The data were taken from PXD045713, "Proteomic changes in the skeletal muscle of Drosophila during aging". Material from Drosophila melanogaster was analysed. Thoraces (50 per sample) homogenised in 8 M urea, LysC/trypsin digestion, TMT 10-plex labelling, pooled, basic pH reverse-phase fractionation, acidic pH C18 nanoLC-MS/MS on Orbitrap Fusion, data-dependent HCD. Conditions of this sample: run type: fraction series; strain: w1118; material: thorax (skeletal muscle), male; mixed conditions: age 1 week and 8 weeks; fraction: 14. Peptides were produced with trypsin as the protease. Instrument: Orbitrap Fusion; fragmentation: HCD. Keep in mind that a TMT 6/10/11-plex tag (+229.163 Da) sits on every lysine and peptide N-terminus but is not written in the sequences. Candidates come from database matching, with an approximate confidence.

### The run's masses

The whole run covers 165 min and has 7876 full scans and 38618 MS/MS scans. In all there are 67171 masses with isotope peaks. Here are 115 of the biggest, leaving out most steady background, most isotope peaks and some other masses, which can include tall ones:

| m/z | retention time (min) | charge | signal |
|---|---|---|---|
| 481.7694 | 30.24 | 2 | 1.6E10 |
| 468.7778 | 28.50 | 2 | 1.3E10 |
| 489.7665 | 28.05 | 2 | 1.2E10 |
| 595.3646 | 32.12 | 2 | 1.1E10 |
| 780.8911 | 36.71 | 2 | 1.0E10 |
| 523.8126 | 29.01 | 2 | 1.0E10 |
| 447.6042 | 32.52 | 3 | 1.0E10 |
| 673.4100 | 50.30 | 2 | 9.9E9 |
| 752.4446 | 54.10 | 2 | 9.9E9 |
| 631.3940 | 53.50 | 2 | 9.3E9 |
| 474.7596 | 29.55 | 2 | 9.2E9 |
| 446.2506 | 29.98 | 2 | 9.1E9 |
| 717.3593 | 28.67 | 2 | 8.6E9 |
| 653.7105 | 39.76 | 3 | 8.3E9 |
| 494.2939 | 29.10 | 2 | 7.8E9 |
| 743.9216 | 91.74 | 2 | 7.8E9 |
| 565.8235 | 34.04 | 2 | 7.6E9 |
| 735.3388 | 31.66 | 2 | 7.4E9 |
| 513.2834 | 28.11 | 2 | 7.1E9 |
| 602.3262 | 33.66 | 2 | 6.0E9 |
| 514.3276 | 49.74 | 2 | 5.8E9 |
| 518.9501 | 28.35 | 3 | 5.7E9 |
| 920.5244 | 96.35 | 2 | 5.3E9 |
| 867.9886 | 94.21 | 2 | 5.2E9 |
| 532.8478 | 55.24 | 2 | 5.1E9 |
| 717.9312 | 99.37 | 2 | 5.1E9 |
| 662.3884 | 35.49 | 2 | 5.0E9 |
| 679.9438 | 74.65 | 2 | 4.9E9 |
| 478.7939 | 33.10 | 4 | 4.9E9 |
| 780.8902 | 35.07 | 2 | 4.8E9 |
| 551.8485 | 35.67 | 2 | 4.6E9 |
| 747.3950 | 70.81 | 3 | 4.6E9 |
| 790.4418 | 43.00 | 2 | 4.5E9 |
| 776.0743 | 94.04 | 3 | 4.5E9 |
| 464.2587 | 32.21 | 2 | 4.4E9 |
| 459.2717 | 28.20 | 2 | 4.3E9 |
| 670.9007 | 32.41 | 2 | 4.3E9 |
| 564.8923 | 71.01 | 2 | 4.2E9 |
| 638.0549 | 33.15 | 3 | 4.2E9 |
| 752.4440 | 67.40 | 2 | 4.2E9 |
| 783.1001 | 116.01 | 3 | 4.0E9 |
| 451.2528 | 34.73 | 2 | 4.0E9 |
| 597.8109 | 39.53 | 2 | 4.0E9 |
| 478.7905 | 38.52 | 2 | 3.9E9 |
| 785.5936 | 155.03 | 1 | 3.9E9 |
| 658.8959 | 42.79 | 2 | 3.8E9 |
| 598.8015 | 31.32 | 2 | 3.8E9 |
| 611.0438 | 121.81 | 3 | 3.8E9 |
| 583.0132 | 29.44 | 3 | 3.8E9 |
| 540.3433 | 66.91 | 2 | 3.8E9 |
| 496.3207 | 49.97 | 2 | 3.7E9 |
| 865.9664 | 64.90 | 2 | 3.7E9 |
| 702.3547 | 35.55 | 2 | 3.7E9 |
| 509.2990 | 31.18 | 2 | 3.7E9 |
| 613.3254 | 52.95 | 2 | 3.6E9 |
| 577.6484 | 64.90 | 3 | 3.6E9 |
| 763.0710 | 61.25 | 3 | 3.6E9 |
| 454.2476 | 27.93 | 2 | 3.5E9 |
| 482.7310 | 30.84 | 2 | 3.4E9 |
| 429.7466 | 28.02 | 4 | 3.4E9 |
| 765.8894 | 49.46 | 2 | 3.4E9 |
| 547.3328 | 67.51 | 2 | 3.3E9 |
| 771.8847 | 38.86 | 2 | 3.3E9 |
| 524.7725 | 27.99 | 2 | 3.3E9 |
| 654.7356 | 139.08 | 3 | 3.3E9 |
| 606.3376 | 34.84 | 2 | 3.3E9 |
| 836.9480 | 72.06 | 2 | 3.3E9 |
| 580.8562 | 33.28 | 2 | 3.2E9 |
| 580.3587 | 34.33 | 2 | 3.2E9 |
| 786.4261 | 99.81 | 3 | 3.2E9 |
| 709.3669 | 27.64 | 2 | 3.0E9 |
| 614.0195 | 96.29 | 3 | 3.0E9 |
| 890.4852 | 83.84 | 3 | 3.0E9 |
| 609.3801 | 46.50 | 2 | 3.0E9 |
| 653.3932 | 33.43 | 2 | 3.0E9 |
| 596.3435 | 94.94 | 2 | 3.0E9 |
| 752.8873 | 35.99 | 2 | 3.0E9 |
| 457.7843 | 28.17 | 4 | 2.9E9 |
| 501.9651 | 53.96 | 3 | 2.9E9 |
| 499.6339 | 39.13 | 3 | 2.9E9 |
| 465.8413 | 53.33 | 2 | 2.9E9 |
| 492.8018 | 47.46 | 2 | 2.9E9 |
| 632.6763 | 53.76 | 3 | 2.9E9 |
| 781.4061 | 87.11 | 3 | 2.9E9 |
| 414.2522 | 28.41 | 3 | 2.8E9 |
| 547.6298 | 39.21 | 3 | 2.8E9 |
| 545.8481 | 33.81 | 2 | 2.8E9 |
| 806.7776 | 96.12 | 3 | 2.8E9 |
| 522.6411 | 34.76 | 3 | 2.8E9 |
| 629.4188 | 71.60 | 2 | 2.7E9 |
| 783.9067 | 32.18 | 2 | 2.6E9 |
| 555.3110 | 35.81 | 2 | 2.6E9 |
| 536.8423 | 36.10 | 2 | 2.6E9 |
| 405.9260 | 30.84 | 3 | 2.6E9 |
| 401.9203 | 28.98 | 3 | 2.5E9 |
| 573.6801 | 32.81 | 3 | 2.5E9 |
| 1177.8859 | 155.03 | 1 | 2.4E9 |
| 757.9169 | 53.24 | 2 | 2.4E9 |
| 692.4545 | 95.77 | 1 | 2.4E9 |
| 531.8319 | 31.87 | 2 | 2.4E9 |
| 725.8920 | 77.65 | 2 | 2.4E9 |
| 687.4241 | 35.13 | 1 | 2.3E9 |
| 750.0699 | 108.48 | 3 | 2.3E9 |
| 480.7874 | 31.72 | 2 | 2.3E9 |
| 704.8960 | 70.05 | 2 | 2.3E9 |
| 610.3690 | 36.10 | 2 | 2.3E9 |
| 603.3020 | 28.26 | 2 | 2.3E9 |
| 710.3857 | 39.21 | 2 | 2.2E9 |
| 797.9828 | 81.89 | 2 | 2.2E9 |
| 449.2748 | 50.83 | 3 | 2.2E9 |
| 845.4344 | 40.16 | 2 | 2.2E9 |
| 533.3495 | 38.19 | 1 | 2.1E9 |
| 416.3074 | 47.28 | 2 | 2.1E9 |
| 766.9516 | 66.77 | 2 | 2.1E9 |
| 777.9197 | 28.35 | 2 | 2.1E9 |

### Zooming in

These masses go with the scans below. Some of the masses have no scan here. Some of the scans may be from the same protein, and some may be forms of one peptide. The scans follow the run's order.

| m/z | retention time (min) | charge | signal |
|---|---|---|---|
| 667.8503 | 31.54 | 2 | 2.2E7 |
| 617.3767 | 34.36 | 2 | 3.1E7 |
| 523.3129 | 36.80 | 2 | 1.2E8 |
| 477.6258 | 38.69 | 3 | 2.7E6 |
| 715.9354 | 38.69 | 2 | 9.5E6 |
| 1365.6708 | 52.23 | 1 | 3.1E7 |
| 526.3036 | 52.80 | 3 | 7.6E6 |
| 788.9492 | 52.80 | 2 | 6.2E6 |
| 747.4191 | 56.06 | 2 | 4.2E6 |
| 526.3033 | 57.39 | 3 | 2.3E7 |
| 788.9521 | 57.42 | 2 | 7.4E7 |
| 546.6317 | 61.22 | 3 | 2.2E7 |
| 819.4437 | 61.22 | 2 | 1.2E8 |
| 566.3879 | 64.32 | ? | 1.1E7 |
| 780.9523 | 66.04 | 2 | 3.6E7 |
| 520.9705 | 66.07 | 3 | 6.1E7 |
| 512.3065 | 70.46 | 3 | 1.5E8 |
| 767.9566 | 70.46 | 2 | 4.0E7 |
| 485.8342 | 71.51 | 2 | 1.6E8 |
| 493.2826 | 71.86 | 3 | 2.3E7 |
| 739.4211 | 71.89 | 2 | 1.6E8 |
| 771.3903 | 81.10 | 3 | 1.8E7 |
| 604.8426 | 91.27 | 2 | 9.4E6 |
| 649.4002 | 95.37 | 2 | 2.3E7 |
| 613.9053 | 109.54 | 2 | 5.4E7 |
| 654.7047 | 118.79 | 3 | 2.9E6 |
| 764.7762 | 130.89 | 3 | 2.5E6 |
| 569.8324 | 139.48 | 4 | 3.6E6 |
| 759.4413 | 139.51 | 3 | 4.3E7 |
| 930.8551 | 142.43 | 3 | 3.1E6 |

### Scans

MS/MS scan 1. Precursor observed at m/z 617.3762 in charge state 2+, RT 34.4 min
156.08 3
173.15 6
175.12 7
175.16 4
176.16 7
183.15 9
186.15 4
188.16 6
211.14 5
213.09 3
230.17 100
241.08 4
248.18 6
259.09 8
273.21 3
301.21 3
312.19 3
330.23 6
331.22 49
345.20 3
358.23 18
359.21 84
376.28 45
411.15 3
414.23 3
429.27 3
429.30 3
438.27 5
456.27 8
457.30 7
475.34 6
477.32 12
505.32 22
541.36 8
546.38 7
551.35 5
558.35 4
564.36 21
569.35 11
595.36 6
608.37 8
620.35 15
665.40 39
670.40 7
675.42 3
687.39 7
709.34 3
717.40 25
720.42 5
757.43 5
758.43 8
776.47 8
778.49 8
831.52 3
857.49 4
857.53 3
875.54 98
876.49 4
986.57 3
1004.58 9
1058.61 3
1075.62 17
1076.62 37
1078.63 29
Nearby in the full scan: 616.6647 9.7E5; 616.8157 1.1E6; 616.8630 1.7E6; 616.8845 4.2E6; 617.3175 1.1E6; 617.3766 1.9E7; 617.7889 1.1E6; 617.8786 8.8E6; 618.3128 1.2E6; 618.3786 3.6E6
Rank 1: EPITSTK - high, 99%
Ion assignments:
mz,ion
230.17,tag ion
875.54,y6
359.21,b1
331.22,a1
376.28,y1
665.40,y4
564.36,y3
477.32,y2
569.35,b3
183.15,internal-PI-CO
456.27,b2
608.37,precursor-H2O++
778.49,y5
541.36,a3
670.40,b4
211.14,internal-PI
757.43,b5
857.53,y6-H2O
312.19,internal-PIT
429.27,y6-H2O++

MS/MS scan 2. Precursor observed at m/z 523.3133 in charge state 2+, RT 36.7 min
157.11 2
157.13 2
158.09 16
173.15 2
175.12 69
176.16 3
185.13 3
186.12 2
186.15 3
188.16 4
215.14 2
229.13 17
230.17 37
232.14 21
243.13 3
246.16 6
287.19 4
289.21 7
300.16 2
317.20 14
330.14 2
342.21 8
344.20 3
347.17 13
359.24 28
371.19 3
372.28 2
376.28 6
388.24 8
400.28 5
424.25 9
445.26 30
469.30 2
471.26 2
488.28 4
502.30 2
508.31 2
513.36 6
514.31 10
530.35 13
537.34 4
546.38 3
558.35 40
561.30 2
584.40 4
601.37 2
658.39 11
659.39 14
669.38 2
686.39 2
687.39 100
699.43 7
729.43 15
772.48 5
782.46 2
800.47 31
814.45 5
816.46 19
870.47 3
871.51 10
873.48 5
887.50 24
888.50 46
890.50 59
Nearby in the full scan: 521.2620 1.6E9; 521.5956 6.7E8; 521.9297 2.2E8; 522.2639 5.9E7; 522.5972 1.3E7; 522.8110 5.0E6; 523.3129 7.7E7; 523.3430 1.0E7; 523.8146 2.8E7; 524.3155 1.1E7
Rank 1: SAGIELAR - high, 99%
Ion assignments:
mz,ion
687.39,b5
175.12,y1
558.35,b4
230.17,tag ion
800.47,b6
445.26,b3
359.24,y3
229.13,y2-NH3
158.09,y1-NH3
729.43,y7
317.20,b1
659.39,a5
530.35,a4
658.39,y6
871.51,b7
514.31,precursor-H2O++
388.24,b2
342.21,y3-NH3
289.21,a1
246.16,y2
772.48,a6
488.28,y4
371.19,internal-AGIE
185.13,internal-LA
243.13,internal-IE
300.16,internal-GIE
471.26,y4-NH3
157.11,y1-H2O
601.37,y5
215.14,internal-IE-CO
157.13,internal-LA-CO
669.38,b5-H2O
782.46,b6-H2O

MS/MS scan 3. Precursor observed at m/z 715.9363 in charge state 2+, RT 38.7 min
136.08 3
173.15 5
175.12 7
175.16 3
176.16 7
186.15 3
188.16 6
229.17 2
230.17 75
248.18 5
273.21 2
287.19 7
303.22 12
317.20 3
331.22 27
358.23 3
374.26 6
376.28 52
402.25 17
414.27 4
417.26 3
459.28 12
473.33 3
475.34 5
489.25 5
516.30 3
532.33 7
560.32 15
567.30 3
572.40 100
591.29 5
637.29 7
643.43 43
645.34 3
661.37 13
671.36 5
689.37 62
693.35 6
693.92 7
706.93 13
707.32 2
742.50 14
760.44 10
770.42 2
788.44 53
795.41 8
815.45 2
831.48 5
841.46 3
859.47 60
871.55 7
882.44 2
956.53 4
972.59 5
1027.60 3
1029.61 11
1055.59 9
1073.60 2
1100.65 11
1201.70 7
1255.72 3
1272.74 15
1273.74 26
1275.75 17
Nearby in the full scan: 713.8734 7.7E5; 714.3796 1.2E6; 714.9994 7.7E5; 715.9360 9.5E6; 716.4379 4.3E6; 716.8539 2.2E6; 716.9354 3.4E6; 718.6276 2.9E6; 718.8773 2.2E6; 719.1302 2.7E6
Rank 1: TAGTEVAPVK - high, 99%
Ion assignments:
mz,ion
572.40,y3
230.17,tag ion
689.37,b5
859.47,b7
788.44,b6
376.28,y1
643.43,y4
331.22,b1
402.25,b2
560.32,b4
742.50,y5
661.37,a5
706.93,precursor-H2O++
303.22,a1
459.28,b3
1100.65,y9
1029.61,y8
760.44,a6
1055.59,b9
871.55,y6
532.33,a4
374.26,a2
831.48,a7
475.34,y2
671.36,b5-H2O
972.59,y7
956.53,b8
1027.60,a9
841.46,b7-H2O
770.42,b6-H2O

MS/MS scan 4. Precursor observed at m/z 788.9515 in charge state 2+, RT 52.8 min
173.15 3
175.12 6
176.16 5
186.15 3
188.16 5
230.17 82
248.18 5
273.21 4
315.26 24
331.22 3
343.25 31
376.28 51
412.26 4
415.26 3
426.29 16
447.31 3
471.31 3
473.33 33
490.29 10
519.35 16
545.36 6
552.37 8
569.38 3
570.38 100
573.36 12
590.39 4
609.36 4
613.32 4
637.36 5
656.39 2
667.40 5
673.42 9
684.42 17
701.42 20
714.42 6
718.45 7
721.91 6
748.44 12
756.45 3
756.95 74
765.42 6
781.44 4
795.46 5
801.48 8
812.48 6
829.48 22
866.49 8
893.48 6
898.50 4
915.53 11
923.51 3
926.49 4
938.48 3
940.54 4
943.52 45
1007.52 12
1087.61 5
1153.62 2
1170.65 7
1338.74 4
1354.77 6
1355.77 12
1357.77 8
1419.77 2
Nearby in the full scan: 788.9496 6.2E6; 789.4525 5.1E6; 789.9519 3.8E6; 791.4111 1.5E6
Rank 1: LM(ox)FQQNPPK - high, 99%
Ion assignments:
mz,ion
570.38,y3
230.17,tag ion
756.95,precursor-CH4SO++
376.28,y1
943.52,b6-CH4SO
473.33,y2
343.25,b1
315.26,a1
829.48,b5-CH4SO
701.42,b4-CH4SO
684.42,y4
426.29,b2-CH4SO
573.36,b3-CH4SO
1007.52,b6
490.29,b2
552.37,y3-H2O
1170.65,y8-CH4SO
812.48,y5
765.42,b4
893.48,b5
795.46,y5-NH3
1087.61,y7
637.36,b3
667.40,y4-NH3
940.54,y6
609.36,a3
923.51,y6-NH3

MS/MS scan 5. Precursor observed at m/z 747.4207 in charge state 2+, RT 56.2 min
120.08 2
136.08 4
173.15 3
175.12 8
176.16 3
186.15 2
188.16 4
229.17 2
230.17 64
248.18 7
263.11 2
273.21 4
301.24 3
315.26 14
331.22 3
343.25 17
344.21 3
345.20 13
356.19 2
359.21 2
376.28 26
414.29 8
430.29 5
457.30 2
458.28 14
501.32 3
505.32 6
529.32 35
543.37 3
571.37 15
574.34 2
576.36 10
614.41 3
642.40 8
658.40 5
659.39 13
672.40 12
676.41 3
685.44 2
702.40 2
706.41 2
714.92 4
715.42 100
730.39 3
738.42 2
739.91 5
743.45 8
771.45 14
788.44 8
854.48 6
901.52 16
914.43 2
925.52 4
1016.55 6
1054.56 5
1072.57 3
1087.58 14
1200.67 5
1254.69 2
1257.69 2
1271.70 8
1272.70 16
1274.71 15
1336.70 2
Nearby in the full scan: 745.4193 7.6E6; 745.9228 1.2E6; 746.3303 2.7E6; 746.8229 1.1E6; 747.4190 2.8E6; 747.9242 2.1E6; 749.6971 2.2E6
Rank 1: IADLEM(ox)AEK - high, 99%
Ion assignments:
mz,ion
715.42,precursor-CH4SO++
230.17,tag ion
529.32,b3
376.28,y1
343.25,b1
901.52,y6-CH4SO
315.26,a1
1087.58,y8-CH4SO
771.45,b5
659.39,y4-CH4SO
576.36,y3
642.40,b4
788.44,y5-CH4SO
743.45,a5
414.29,b2
854.48,b6-CH4SO
505.32,y2
1016.55,y7-CH4SO
1054.56,b8-CH4SO
925.52,b7-CH4SO
501.32,a3
614.41,a4
738.42,precursor-H2O++

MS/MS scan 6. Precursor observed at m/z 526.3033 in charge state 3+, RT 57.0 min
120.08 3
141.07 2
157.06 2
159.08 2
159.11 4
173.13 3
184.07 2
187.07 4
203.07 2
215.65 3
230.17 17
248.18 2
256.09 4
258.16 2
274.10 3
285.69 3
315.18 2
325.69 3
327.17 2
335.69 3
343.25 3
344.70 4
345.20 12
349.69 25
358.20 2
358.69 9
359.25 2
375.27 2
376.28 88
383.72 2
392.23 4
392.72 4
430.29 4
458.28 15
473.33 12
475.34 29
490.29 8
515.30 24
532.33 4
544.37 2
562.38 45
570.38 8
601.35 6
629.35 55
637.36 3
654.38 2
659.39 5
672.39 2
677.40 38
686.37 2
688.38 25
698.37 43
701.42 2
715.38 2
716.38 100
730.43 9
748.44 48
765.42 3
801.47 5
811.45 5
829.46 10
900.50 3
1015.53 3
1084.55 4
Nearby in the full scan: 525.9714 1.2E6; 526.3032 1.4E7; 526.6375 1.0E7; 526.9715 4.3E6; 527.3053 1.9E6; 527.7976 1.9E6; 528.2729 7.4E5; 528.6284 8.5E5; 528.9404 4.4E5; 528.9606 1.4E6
The same neutral mass as scan 4, at another charge, but 4 min later. The peaks in common include that scan's b1, b2, b3, b4, y1, y2 and y3.
Rank 1: LM(ox)FQQNPPK - high, 99%
Ion assignments:
mz,ion
376.28,y1
230.17,tag ion
473.33,y2
490.29,b2
570.38,y3
637.36,b3
120.08,immonium F
343.25,b1
765.42,b4
285.69,y3++
359.25,y1-NH3
701.42,b4-CH4SO

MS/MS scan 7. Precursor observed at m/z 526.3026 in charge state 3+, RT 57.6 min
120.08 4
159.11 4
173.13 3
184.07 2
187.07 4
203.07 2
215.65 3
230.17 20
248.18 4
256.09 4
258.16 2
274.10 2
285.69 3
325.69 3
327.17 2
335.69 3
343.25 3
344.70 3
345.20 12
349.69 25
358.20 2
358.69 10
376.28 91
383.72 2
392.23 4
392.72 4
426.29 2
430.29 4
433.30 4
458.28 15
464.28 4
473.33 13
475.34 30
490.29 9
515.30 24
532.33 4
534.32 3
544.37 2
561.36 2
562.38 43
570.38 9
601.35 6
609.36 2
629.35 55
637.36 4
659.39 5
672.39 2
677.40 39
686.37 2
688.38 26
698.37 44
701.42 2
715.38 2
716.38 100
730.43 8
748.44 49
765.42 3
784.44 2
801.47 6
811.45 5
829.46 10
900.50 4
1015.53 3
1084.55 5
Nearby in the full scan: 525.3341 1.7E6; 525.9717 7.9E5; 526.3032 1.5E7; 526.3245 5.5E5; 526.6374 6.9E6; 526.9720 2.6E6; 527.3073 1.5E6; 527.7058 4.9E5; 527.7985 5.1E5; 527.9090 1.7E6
Same precursor as scan 6. Shared peaks include that scan's b1, b2, b3, b4, y1, y2, y3 and y3++.
Rank 1: LM(ox)FQQNPPK - high, 99%
Ion assignments:
mz,ion
376.28,y1
230.17,tag ion
473.33,y2
490.29,b2
570.38,y3
120.08,immonium F
637.36,b3
285.69,y3++
343.25,b1
765.42,b4
609.36,a3
426.29,b2-CH4SO
701.42,b4-CH4SO

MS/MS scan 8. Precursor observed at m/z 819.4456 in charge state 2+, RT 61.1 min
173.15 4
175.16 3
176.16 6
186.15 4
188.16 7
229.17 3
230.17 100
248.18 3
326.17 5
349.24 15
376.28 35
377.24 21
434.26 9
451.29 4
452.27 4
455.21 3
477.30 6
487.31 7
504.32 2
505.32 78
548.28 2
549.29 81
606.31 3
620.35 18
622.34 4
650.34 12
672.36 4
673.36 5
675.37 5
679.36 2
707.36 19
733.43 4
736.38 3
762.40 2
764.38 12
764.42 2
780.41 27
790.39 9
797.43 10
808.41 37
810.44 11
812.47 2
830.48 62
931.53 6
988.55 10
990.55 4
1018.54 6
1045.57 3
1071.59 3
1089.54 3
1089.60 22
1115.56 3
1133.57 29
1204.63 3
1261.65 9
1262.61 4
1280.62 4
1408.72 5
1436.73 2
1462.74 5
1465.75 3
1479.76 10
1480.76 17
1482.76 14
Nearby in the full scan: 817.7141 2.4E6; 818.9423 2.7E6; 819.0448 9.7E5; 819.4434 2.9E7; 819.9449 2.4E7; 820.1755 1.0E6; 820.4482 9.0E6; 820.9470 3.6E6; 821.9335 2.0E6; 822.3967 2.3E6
Rank 1: FGDTGTPLDEK - high, 99%
Ion assignments:
mz,ion
230.17,tag ion
549.29,b3
505.32,y2
830.48,y5
808.41,b6
376.28,y1
1133.57,b9
780.41,a6
1089.60,y8
377.24,b1
707.36,b5
620.35,y3
349.24,a1
650.34,b4
810.44,precursor-H2O++
988.55,y7
434.26,b2
790.39,b6-H2O
1261.65,y10
487.31,y2-H2O
1018.54,b8
931.53,y6
326.17,internal-PLD
733.43,y4
990.55,a8
1262.61,b10
622.34,a4
455.21,internal-PLDE
1115.56,b9-H2O
1071.59,y8-H2O
1204.63,y9
812.47,y5-H2O
679.36,a5

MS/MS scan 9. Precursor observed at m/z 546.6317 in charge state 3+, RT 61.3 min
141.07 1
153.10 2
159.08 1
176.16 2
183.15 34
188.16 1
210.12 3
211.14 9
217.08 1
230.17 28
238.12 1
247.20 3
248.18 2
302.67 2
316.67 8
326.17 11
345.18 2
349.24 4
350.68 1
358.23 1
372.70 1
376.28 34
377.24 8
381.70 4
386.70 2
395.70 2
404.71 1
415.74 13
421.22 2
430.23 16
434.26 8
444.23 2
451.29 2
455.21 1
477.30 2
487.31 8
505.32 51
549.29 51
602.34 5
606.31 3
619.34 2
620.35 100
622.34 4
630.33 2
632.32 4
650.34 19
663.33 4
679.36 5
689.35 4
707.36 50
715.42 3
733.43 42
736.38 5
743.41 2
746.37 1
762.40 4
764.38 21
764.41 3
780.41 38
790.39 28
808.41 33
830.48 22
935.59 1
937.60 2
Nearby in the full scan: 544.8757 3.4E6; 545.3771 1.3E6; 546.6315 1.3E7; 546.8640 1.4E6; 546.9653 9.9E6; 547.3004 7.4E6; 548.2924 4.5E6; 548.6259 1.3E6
Same neutral mass as scan 8, in a different charge state and at about the same time. Recurring here: that scan's b4, b5, b6, y1, y2, y3, y4 and y5.
Rank 1: FGDTGTPLDEK - high, 99%
Ion assignments:
mz,ion
620.35,y3
505.32,y2
549.29,b3
707.36,b5
733.43,y4
780.41,a6
376.28,y1
183.15,internal-PL-CO
808.41,b6
790.39,b6-H2O
230.17,tag ion
830.48,y5
650.34,b4
415.74,y5++
326.17,internal-PLD
211.14,internal-PL
487.31,y2-H2O
377.24,b1
434.26,b2
679.36,a5
602.34,y3-H2O
632.32,b4-H2O
622.34,a4
689.35,b5-H2O
349.24,a1
715.42,y4-H2O
421.22,y10+++
159.08,internal-TG
141.07,internal-TG-H2O
455.21,internal-PLDE
217.08,internal-DT

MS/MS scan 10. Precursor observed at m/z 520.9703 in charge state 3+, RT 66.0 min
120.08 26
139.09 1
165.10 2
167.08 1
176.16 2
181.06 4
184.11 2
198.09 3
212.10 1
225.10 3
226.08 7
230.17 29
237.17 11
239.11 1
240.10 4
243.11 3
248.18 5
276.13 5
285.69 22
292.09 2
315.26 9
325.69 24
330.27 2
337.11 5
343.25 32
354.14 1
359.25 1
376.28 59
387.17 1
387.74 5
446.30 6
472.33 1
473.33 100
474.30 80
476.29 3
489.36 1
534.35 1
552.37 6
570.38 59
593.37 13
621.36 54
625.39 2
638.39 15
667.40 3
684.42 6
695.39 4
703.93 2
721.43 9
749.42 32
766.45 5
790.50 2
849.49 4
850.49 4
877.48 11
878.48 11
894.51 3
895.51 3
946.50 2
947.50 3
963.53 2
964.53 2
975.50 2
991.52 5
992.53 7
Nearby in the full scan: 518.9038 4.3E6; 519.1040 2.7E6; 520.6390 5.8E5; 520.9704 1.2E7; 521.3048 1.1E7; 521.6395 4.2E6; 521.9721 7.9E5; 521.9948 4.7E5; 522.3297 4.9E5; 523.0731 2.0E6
Relative to scan 7, this peptide measures about 16.00 Da lighter. Recurring here: that scan's b1, y1, y2, y3 and y3++. Moved by the same mass: that scan's b2 to 474.30, b3 to 621.36, b4 to 749.42.
Rank 1: LMFQQNPPK - high, 99%
Ion assignments:
mz,ion
473.33,y2
474.30,b2
570.38,y3
376.28,y1
621.36,b3
749.42,b4
343.25,b1
230.17,tag ion
120.08,immonium F
285.69,y3++
593.37,a3
878.48,b5 M+1
877.48,b5
237.17,y2++
721.43,a4
315.26,a1
684.42,y4
446.30,a2
552.37,y3-H2O
276.13,internal-FQ
991.52,b6
849.49,a5
243.11,internal-QN
667.40,y4-NH3
964.53,a6 M+1
963.53,a6
184.11,internal-NP-CO
359.25,y1-NH3
212.10,internal-NP

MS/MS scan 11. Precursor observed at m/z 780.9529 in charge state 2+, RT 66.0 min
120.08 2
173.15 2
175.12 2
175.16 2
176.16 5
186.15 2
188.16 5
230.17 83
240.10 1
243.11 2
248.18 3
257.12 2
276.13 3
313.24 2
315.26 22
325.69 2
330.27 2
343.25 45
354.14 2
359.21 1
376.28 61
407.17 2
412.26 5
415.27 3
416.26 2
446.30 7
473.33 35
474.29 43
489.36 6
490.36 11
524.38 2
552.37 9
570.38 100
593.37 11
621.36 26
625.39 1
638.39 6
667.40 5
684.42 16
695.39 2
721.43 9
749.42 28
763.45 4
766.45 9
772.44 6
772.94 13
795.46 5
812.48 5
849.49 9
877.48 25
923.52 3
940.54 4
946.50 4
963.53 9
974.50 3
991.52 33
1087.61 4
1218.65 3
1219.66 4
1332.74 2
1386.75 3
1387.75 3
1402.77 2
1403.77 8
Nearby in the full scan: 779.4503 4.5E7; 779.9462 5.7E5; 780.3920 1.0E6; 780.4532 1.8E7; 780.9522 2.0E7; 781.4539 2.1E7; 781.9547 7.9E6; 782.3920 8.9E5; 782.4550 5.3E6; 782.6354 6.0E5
Same neutral mass as scan 10, in a different charge state and at about the same time. Shared peaks include that scan's b3, b4, b5, b6, y1, y2, y3 and y4.
Rank 1: LMFQQNPPK - high, 99%
Ion assignments:
mz,ion
570.38,y3
230.17,tag ion
376.28,y1
343.25,b1
474.29,b2
473.33,y2
991.52,b6
749.42,b4
621.36,b3
877.48,b5
315.26,a1
684.42,y4
593.37,a3
552.37,y3-H2O
963.53,a6
849.49,a5
721.43,a4
446.30,a2
772.44,precursor-NH3++
812.48,y5
667.40,y4-NH3
795.46,y5-NH3
1219.66,y8 M+1
1087.61,y7
940.54,y6
974.50,b6-NH3
923.52,y6-NH3
1218.65,y8
276.13,internal-FQ
243.11,internal-QN
120.08,immonium F
257.12,internal-QQ
407.17,internal-MFQ

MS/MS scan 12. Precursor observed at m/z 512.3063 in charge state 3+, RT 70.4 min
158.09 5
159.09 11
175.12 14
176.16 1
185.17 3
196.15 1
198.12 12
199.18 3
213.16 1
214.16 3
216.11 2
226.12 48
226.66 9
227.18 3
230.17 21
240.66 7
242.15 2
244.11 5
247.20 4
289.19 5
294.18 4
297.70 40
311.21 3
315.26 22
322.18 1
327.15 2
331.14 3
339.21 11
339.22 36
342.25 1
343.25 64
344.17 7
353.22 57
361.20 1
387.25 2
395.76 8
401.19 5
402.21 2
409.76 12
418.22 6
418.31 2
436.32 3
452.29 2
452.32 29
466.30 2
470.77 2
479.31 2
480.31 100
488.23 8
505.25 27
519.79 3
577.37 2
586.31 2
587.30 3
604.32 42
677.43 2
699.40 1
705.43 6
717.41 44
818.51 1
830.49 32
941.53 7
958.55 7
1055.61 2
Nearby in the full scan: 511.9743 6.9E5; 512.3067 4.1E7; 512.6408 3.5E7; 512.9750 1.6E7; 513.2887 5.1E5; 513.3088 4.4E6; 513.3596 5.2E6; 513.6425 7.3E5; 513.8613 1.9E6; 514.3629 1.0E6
Rank 1: LHPQIIVSGWR - high, 99%
Ion assignments:
mz,ion
480.31,b2
343.25,b1
353.22,b4++
226.12,internal-PQ
717.41,y6
604.32,y5
830.49,y7
452.32,a2
505.25,y4
315.26,a1
230.17,tag ion
175.12,y1
409.76,b5++
198.12,internal-PQ-CO
339.21,internal-PQI
159.09,immonium W
488.23,y4-NH3
941.53,y8-NH3
240.66,b2++
344.17,y2-NH3
958.55,y8
418.22,y3
705.43,b4
289.19,b3++
158.09,y1-NH3
401.19,y3-NH3
244.11,internal-GW
199.18,internal-II-CO
331.14,internal-SGW
587.30,y5-NH3
519.79,y9-NH3++
227.18,internal-II
185.17,internal-IV-CO
214.16,internal-QI-CO
470.77,y8-H2O++
577.37,b3
216.11,internal-GW-CO
1055.61,y9
586.31,y5-H2O
452.29,internal-PQII
677.43,a4
242.15,internal-QI
466.30,b6++
361.20,y2
213.16,internal-IV
818.51,b5
699.40,y6-H2O

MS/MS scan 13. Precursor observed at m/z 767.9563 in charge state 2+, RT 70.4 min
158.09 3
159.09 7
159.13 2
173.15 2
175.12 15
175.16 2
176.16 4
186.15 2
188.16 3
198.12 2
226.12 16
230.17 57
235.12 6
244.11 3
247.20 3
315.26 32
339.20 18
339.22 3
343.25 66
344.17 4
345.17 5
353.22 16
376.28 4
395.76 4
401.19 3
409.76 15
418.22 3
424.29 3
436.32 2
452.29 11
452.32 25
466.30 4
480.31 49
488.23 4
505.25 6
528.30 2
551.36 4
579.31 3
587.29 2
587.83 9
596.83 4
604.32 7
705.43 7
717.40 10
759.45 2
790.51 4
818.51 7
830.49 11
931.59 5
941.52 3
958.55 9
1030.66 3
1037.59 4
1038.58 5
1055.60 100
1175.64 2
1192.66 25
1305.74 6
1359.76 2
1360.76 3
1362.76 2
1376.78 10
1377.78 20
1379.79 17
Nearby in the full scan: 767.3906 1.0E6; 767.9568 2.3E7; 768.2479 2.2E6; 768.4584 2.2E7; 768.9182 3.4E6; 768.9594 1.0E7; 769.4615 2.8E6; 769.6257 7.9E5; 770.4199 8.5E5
Same neutral mass as scan 12, in a different charge state and at about the same time. Recurring here: scan 12's y1, y3, y4, y5, y6, y7, y8 and y9.
Rank 1: LHPQIIVSGWR - high, 99%
Ion assignments:
mz,ion
1055.60,y9
343.25,b1
230.17,tag ion
480.31,b2
315.26,a1
452.32,a2
1192.66,y10
339.20,internal-PQI
226.12,internal-PQ
175.12,y1
409.76,b5++
830.49,y7
452.29,internal-PQII
717.40,y6
958.55,y8
587.83,y10-H2O++
818.51,b5
705.43,b4
159.09,immonium W
604.32,y5
235.12,internal-HP
505.25,y4
931.59,b6
1038.58,y9-NH3
551.36,internal-PQIIV
488.23,y4-NH3
466.30,b6++
790.51,a5
344.17,y2-NH3
1037.59,y9-H2O
596.83,y10++
158.09,y1-NH3
418.22,y3
1030.66,b7
401.19,y3-NH3
941.52,y8-NH3
244.11,internal-GW
528.30,y9++
1175.64,y10-NH3
759.45,precursor-NH3++
198.12,internal-PQ-CO
587.29,y5-NH3

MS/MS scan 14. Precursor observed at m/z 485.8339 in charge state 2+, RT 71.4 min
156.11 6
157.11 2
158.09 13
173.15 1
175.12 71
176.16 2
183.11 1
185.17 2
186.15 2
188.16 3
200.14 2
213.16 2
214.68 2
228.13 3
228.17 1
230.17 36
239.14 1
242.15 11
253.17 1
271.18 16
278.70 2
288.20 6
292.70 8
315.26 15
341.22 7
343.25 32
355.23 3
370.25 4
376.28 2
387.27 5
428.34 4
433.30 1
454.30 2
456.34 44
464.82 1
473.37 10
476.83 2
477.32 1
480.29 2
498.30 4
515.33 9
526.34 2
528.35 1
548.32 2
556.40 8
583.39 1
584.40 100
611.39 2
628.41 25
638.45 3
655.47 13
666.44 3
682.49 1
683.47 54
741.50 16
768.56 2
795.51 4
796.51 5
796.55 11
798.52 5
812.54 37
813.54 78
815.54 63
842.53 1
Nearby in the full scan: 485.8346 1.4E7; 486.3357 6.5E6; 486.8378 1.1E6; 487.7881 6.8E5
Rank 1: LIGAVLR - medium, 65%; or something else - very low, 35%
Ion assignments:
mz,ion
584.40,b4
175.12,y1
683.47,b5
456.34,b2
230.17,tag ion
343.25,b1
628.41,y6
271.18,y2-NH3
315.26,a1
158.09,y1-NH3
655.47,a5
796.55,b6
242.15,internal-IGA
515.33,y5
556.40,a4
341.22,internal-IGAV
288.20,y2
387.27,y3
428.34,a2
370.25,y3-NH3
498.30,y5-NH3
228.13,internal-GAV
213.16,internal-VL
185.17,internal-VL-CO
768.56,a6
476.83,precursor-H2O++
611.39,y6-NH3
157.11,y1-H2O
477.32,precursor-NH3++

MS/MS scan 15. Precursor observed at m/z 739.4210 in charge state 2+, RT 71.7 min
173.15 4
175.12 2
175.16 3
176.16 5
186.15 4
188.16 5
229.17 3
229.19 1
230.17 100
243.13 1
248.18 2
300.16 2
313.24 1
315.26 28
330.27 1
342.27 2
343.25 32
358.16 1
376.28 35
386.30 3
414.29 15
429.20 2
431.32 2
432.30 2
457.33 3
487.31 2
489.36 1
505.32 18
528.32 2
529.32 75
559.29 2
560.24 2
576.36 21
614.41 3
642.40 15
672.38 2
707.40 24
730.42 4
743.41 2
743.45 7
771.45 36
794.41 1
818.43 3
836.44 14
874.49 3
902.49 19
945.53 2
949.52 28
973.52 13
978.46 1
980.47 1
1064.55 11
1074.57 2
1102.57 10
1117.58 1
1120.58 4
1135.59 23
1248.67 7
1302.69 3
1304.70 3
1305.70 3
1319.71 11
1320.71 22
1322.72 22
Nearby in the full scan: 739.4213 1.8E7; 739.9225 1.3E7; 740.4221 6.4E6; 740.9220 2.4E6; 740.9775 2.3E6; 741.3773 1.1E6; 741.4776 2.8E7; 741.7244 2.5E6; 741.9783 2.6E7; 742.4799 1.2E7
Compared with scan 5, the neutral mass is about 16.00 Da lighter. Shared peaks include scan 5's b1, b2, b3, b4, b5, y1, y2 and y3.
Rank 1: IADLEMAEK - high, 99%
Ion assignments:
mz,ion
230.17,tag ion
529.32,b3
771.45,b5
376.28,y1
343.25,b1
949.52,y6
315.26,a1
707.40,y4
1135.59,y8
576.36,y3
902.49,b6
505.32,y2
642.40,b4
414.29,b2
836.44,y5
973.52,b7
1064.55,y7
1102.57,b8
743.45,a5
730.42,precursor-H2O++
874.49,a6
386.30,a2
818.43,y5-H2O
614.41,a4
559.29,y8-H2O++
429.20,internal-ADLE
300.16,internal-ADL
487.31,y2-H2O
1074.57,a8
945.53,a7
358.16,internal-DLE
1117.58,y8-H2O
243.13,internal-LE

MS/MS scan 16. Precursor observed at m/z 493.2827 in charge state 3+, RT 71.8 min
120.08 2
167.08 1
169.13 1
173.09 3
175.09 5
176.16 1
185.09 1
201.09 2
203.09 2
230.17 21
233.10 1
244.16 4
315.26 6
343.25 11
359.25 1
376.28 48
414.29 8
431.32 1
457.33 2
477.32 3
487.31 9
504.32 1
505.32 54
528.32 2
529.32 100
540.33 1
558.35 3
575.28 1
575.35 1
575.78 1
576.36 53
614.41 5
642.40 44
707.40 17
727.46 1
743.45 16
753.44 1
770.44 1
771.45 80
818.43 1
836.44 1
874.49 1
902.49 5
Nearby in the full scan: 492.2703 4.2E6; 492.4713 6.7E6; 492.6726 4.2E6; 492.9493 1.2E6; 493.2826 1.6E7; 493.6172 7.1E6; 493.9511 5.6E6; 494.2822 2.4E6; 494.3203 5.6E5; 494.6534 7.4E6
Same neutral mass as scan 15, at another charge and at about the same time. The peaks in common include scan 15's b4, b5, b6, y1, y2, y3, y4 and y5.
Rank 1: IADLEMAEK - high, 99%
Ion assignments:
mz,ion
529.32,b3
771.45,b5
505.32,y2
576.36,y3
376.28,y1
642.40,b4
230.17,tag ion
707.40,y4
743.45,a5
343.25,b1
487.31,y2-H2O
414.29,b2
315.26,a1
175.09,internal-MA-CO
902.49,b6
614.41,a4
244.16,y2-H2O++
173.09,internal-AE-CO
558.35,y3-H2O
201.09,internal-AE
203.09,internal-MA
753.44,b5-H2O
874.49,a6
818.43,y5-H2O
359.25,y1-NH3
836.44,y5

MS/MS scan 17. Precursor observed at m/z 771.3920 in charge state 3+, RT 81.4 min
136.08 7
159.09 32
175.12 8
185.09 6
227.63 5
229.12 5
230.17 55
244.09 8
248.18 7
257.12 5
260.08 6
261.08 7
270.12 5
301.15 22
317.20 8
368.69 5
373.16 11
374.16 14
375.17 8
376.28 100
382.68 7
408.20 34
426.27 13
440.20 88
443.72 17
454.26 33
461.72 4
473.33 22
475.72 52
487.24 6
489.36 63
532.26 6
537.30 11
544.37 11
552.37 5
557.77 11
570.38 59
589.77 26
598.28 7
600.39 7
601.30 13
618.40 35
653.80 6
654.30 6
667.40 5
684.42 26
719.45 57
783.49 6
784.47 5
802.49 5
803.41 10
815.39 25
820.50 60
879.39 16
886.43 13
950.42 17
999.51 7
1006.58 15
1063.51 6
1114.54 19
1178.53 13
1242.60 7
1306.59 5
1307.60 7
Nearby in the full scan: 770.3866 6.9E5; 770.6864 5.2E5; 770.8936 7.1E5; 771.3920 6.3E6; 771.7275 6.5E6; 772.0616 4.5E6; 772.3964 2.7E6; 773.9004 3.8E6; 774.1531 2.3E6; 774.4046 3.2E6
Rank 1: SHM(ox)YDALDQWTTELK - high, 99%
Ion assignments:
mz,ion
376.28,y1
440.20,b5++
489.36,y2
820.50,y5
719.45,y4
230.17,tag ion
475.72,b6++
618.40,y3
454.26,b2
159.09,immonium W
589.77,b8++
815.39,b5-CH4SO
301.15,b3++
1114.54,b8-CH4SO
950.42,b6
879.39,b5
1006.58,y6
886.43,b6-CH4SO
601.30,b3
1178.53,b8
426.27,a2
537.30,b3-CH4SO
244.09,internal-DQ
317.20,b1
600.39,y3-H2O
999.51,b7-CH4SO
136.08,immonium Y
1242.60,b9-CH4SO
382.68,b4++
1307.60,b9 M+1
654.30,b9++ M+1
1063.51,b7
532.26,b7++
653.80,b9++
1306.59,b9
227.63,b2++
802.49,y5-H2O
229.12,internal-LD

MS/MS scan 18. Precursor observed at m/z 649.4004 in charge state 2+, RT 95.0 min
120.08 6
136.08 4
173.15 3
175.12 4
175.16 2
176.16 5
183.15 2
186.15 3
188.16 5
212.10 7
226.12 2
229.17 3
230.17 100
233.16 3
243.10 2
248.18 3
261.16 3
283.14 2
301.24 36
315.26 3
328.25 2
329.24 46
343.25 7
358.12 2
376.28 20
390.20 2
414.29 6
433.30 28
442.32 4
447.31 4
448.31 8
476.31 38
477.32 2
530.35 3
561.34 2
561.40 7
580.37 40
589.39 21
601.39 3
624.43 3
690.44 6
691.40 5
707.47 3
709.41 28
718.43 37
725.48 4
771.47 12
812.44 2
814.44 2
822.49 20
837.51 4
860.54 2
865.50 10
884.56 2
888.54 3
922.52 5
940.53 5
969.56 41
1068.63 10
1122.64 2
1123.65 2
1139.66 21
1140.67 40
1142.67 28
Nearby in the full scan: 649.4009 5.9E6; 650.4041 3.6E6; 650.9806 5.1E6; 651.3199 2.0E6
Rank 1: VFLEFGK - high, 99%
Ion assignments:
mz,ion
230.17,tag ion
329.24,b1
969.56,y6
580.37,y3
476.31,b2
718.43,b4
301.24,a1
709.41,y4
433.30,y2
589.39,b3
822.49,y5
376.28,y1
865.50,b5
448.31,a2
561.40,a3
690.44,a4
120.08,immonium F
691.40,y4-H2O
922.52,b6
837.51,a5
233.16,internal-FL-CO
261.16,internal-FL
390.20,internal-FLE

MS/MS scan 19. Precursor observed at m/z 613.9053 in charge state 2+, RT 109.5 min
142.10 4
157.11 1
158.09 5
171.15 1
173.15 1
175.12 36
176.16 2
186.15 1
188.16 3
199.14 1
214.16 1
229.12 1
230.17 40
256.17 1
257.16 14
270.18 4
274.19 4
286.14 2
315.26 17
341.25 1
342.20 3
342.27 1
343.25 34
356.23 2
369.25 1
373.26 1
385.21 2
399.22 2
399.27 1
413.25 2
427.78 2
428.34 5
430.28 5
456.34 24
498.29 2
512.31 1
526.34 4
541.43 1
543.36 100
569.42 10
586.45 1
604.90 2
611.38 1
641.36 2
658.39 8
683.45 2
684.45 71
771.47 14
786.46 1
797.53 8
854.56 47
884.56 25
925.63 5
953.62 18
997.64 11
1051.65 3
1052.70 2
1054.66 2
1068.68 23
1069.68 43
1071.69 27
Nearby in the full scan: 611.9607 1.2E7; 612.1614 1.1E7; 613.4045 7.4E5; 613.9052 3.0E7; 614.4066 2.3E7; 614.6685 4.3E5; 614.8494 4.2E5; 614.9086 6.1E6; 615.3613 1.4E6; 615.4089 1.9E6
Rank 1: LIIDLGVVR - high, 99%
Ion assignments:
mz,ion
543.36,y5
684.45,b4
854.56,b6
230.17,tag ion
175.12,y1
343.25,b1
884.56,y8
456.34,b2
953.62,b7
315.26,a1
257.16,y2-NH3
771.47,y7
569.42,b3
658.39,y6
797.53,b5
158.09,y1-NH3
925.63,a7
428.34,a2
430.28,y4
526.34,y5-NH3
274.19,y2
270.18,internal-LGV
342.20,internal-IID
604.90,precursor-H2O++
641.36,y6-NH3
385.21,internal-DLGV
413.25,y4-NH3
286.14,internal-DLG
1052.70,b8
356.23,y3-NH3
399.22,internal-IDLG
229.12,internal-ID
541.43,a3
199.14,internal-VV
171.15,internal-VV-CO
369.25,internal-LGVV
373.26,y3
157.11,y1-H2O
256.17,internal-GVV

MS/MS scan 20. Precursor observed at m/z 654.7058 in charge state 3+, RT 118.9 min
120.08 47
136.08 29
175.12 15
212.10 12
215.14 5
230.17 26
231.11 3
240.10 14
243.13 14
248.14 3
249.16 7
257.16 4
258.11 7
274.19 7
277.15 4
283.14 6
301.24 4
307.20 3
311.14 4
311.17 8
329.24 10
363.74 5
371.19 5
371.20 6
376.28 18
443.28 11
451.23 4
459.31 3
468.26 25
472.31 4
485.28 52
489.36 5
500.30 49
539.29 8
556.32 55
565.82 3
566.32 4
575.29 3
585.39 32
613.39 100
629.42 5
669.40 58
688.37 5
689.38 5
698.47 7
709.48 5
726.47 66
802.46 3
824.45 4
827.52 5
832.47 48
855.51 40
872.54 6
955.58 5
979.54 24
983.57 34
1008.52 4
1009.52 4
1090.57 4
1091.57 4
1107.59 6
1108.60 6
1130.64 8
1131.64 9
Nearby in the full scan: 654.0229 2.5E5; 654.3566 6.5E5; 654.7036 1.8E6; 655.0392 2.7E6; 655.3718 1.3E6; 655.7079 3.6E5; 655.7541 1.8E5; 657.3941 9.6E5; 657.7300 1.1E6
Rank 1: VNGILEQFYLAPNVR - high, 99%
Ion assignments:
mz,ion
613.39,b4
726.47,b5
669.40,y6
556.32,y5
485.28,y4
500.30,b3
832.47,y7
120.08,immonium F
855.51,b6
983.57,b7
585.39,a4
136.08,immonium Y
230.17,tag ion
468.26,y4-NH3
979.54,y8
175.12,y1
240.10,internal-EQ-H2O
243.13,internal-LE
212.10,internal-PN
443.28,b2
329.24,b1
1131.64,b8 M+1
311.17,internal-PNV
1130.64,b8
539.29,y5-NH3
258.11,internal-EQ
698.47,a5
274.19,y2
249.16,internal-YL-CO
1108.60,y9 M+1
371.20,y3-NH3
1107.59,y9
283.14,internal-FY-CO
827.52,a6
215.14,internal-LE-CO
955.58,a7
371.19,internal-LEQ
301.24,a1
277.15,internal-YL
472.31,a3
1091.57,y9-NH3 M+1
311.14,internal-FY
1090.57,y9-NH3
257.16,y2-NH3

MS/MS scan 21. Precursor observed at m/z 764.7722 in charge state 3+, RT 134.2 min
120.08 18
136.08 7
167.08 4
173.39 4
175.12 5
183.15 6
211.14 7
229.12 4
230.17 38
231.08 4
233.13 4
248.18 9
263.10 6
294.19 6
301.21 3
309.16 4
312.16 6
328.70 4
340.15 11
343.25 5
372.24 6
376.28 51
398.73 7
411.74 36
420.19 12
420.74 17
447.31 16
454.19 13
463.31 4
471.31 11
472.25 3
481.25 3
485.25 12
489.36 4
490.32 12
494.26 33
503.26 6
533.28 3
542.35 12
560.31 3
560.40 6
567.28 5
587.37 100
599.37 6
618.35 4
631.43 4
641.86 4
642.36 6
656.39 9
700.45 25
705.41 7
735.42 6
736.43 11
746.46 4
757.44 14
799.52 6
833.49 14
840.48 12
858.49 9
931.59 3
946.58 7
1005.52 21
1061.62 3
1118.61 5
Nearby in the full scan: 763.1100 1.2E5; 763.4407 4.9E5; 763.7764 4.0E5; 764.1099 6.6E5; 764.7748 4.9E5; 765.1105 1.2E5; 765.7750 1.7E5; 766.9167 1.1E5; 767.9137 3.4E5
Rank 1: AAVAGGTTM(ox)IIDFVLPNK - high, 99%
Ion assignments:
mz,ion
587.37,y3
376.28,y1
230.17,tag ion
700.45,y4
1005.52,b9
120.08,immonium F
757.44,b7
840.48,b8-H2O
542.35,b4
490.32,y2
471.31,b3
858.49,b8
656.39,b6
211.14,internal-LP
599.37,b5
372.24,b2
183.15,internal-LP-CO
263.10,internal-DF
294.19,y3++
799.52,y5
1118.61,b10
229.12,internal-ID
1061.62,y7
301.21,b1

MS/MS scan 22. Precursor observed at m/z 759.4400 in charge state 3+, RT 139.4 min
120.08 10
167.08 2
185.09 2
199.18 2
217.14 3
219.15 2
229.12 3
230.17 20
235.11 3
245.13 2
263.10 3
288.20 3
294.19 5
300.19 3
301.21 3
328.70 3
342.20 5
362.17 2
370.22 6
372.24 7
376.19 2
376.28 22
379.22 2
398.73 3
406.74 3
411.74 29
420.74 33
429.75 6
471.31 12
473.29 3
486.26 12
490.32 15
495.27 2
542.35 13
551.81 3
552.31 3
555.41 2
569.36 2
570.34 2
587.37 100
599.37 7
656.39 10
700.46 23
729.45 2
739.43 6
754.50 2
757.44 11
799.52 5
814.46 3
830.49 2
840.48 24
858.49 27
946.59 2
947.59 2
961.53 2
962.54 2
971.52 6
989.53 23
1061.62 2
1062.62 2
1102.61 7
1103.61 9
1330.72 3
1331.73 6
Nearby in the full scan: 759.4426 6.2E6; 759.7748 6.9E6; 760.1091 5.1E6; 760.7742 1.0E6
Compared with scan 21, the neutral mass is about 16.00 Da lighter. The peaks in common include scan 21's b8, y1, y2, y3, y3++, y4, y5 and y7. Moved by the same mass: scan 21's b9 to 989.53, b10 to 1102.61.
Rank 1: AAVAGGTTMIIDFVLPNK - high, 99%
Ion assignments:
mz,ion
587.37,y3
858.49,b8
840.48,b8-H2O
700.46,y4
989.53,b9
376.28,y1
230.17,tag ion
490.32,y2
542.35,b4
471.31,b3
757.44,b7
120.08,immonium F
656.39,b6
1103.61,b10 M+1
1102.61,b10
599.37,b5
372.24,b2
971.52,b9-H2O
739.43,b7-H2O
294.19,y3++
799.52,y5
342.20,internal-IID
263.10,internal-DF
1330.72,b12
235.11,internal-DF-CO
473.29,y2-NH3
301.21,b1
217.14,internal-MI-CO
229.12,internal-ID
376.19,internal-IDF
1062.62,y7 M+1
947.59,y6 M+1
569.36,y3-H2O
1061.62,y7
946.59,y6
362.17,internal-DFV
962.54,a9 M+1
570.34,y3-NH3
961.53,a9
830.49,a8
245.13,internal-MI
729.45,a7

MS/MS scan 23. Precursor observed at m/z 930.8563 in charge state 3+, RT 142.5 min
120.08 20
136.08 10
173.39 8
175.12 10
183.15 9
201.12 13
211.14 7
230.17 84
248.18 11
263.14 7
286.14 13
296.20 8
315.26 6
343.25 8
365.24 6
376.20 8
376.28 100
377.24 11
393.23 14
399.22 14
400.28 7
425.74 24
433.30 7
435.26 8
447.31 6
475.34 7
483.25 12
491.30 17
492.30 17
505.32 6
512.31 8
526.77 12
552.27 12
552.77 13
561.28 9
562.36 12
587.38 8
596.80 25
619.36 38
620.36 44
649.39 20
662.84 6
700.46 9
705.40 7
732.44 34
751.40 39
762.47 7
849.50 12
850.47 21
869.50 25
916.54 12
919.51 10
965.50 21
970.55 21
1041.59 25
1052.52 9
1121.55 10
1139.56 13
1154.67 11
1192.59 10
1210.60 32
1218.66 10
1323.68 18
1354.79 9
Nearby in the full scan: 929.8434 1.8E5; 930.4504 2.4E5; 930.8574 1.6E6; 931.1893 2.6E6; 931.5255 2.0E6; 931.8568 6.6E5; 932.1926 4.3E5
Rank 1: YVQMVDSSAIISLIATHLQDK - high, 99%
Ion assignments:
mz,ion
376.28,y1
230.17,tag ion
620.36,b3
751.40,b4
619.36,y3
732.44,y4
1210.60,b9
869.50,y5
1041.59,y7
965.50,b6
970.55,y6
850.47,b5
1323.68,b10
492.30,b2
491.30,y2
393.23,b1
201.12,internal-IS
1139.56,b8
1154.67,y8
136.08,immonium Y
1192.59,b9-H2O
1121.55,b8-H2O
1354.79,y10
1052.52,b7
435.26,y5++
365.24,a1

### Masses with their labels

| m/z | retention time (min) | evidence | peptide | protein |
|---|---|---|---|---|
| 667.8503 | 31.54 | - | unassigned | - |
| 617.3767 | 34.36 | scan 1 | EPITSTK | Nrx-IV |
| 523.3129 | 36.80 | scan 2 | SAGIELAR | CRMP |
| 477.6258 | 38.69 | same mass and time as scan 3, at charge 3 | TAGTEVAPVK | Rrp5 |
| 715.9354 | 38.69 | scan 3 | TAGTEVAPVK | Rrp5 |
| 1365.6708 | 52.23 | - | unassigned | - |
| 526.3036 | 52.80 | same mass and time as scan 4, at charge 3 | LM(ox)FQQNPPK | Nrx-IV |
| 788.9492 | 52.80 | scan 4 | LM(ox)FQQNPPK | Nrx-IV |
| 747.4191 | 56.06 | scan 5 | IADLEM(ox)AEK | CCT2 |
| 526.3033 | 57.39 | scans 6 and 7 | LM(ox)FQQNPPK | Nrx-IV |
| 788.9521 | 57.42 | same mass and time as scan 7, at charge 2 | LM(ox)FQQNPPK | Nrx-IV |
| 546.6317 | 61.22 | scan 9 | FGDTGTPLDEK | Nrx-IV |
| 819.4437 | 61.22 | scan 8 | FGDTGTPLDEK | Nrx-IV |
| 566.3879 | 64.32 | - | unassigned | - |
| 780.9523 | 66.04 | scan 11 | LMFQQNPPK | Nrx-IV |
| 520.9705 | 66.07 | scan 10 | LMFQQNPPK | Nrx-IV |
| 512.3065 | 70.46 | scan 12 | LHPQIIVSGWR | CCT2 |
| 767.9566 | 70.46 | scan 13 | LHPQIIVSGWR | CCT2 |
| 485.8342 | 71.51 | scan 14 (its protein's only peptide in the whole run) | LIGAVLR (uncertain) | Ravus, if the peptide is right (rests on one peptide) |
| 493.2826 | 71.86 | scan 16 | IADLEMAEK | CCT2 |
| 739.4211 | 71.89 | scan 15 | IADLEMAEK | CCT2 |
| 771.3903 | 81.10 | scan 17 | SHM(ox)YDALDQWTTELK | mPges2 |
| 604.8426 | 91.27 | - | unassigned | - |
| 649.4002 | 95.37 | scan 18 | VFLEFGK | Nrx-IV |
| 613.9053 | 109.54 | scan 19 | LIIDLGVVR | a variant or close relative of Nrx-IV |
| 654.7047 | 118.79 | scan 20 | VNGILEQFYLAPNVR | Rrp5 |
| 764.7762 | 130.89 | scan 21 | AAVAGGTTM(ox)IIDFVLPNK | CRMP |
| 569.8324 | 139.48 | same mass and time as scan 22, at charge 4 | AAVAGGTTMIIDFVLPNK | CRMP |
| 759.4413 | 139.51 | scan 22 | AAVAGGTTMIIDFVLPNK | CRMP |
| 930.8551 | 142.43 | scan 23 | YVQMVDSSAIISLIATHLQDK | mPges2 |

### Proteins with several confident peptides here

- Scans 1, 4, 6, 7, 8, 9, 10, 11, 18 and 19: 5 peptides of Neurexin-4 (Nrx-IV, Q94887) or of its close relatives.
- Scans 2, 21 and 22: 2 peptides of dihydropyrimidinase (CRMP, Q8IPQ2). These scans cover residues 102-119 and 266-273 of its 594 residues.
- Scans 3 and 20: 2 peptides of rRNA biogenesis protein RRP5 (Rrp5, Q9VC94). These scans cover residues 471-485 and 980-989 of its 1430 residues.
- Scans 5, 12, 13, 15 and 16: 2 peptides of T-complex protein 1 subunit beta (CCT2, Q9W392). These scans cover residues 121-131 and 264-272 of its 535 residues.
- Scans 17 and 23: 2 peptides of Su(P) protein (mPges2, O77287). These scans cover residues 183-203 and 332-346 of its 419 residues.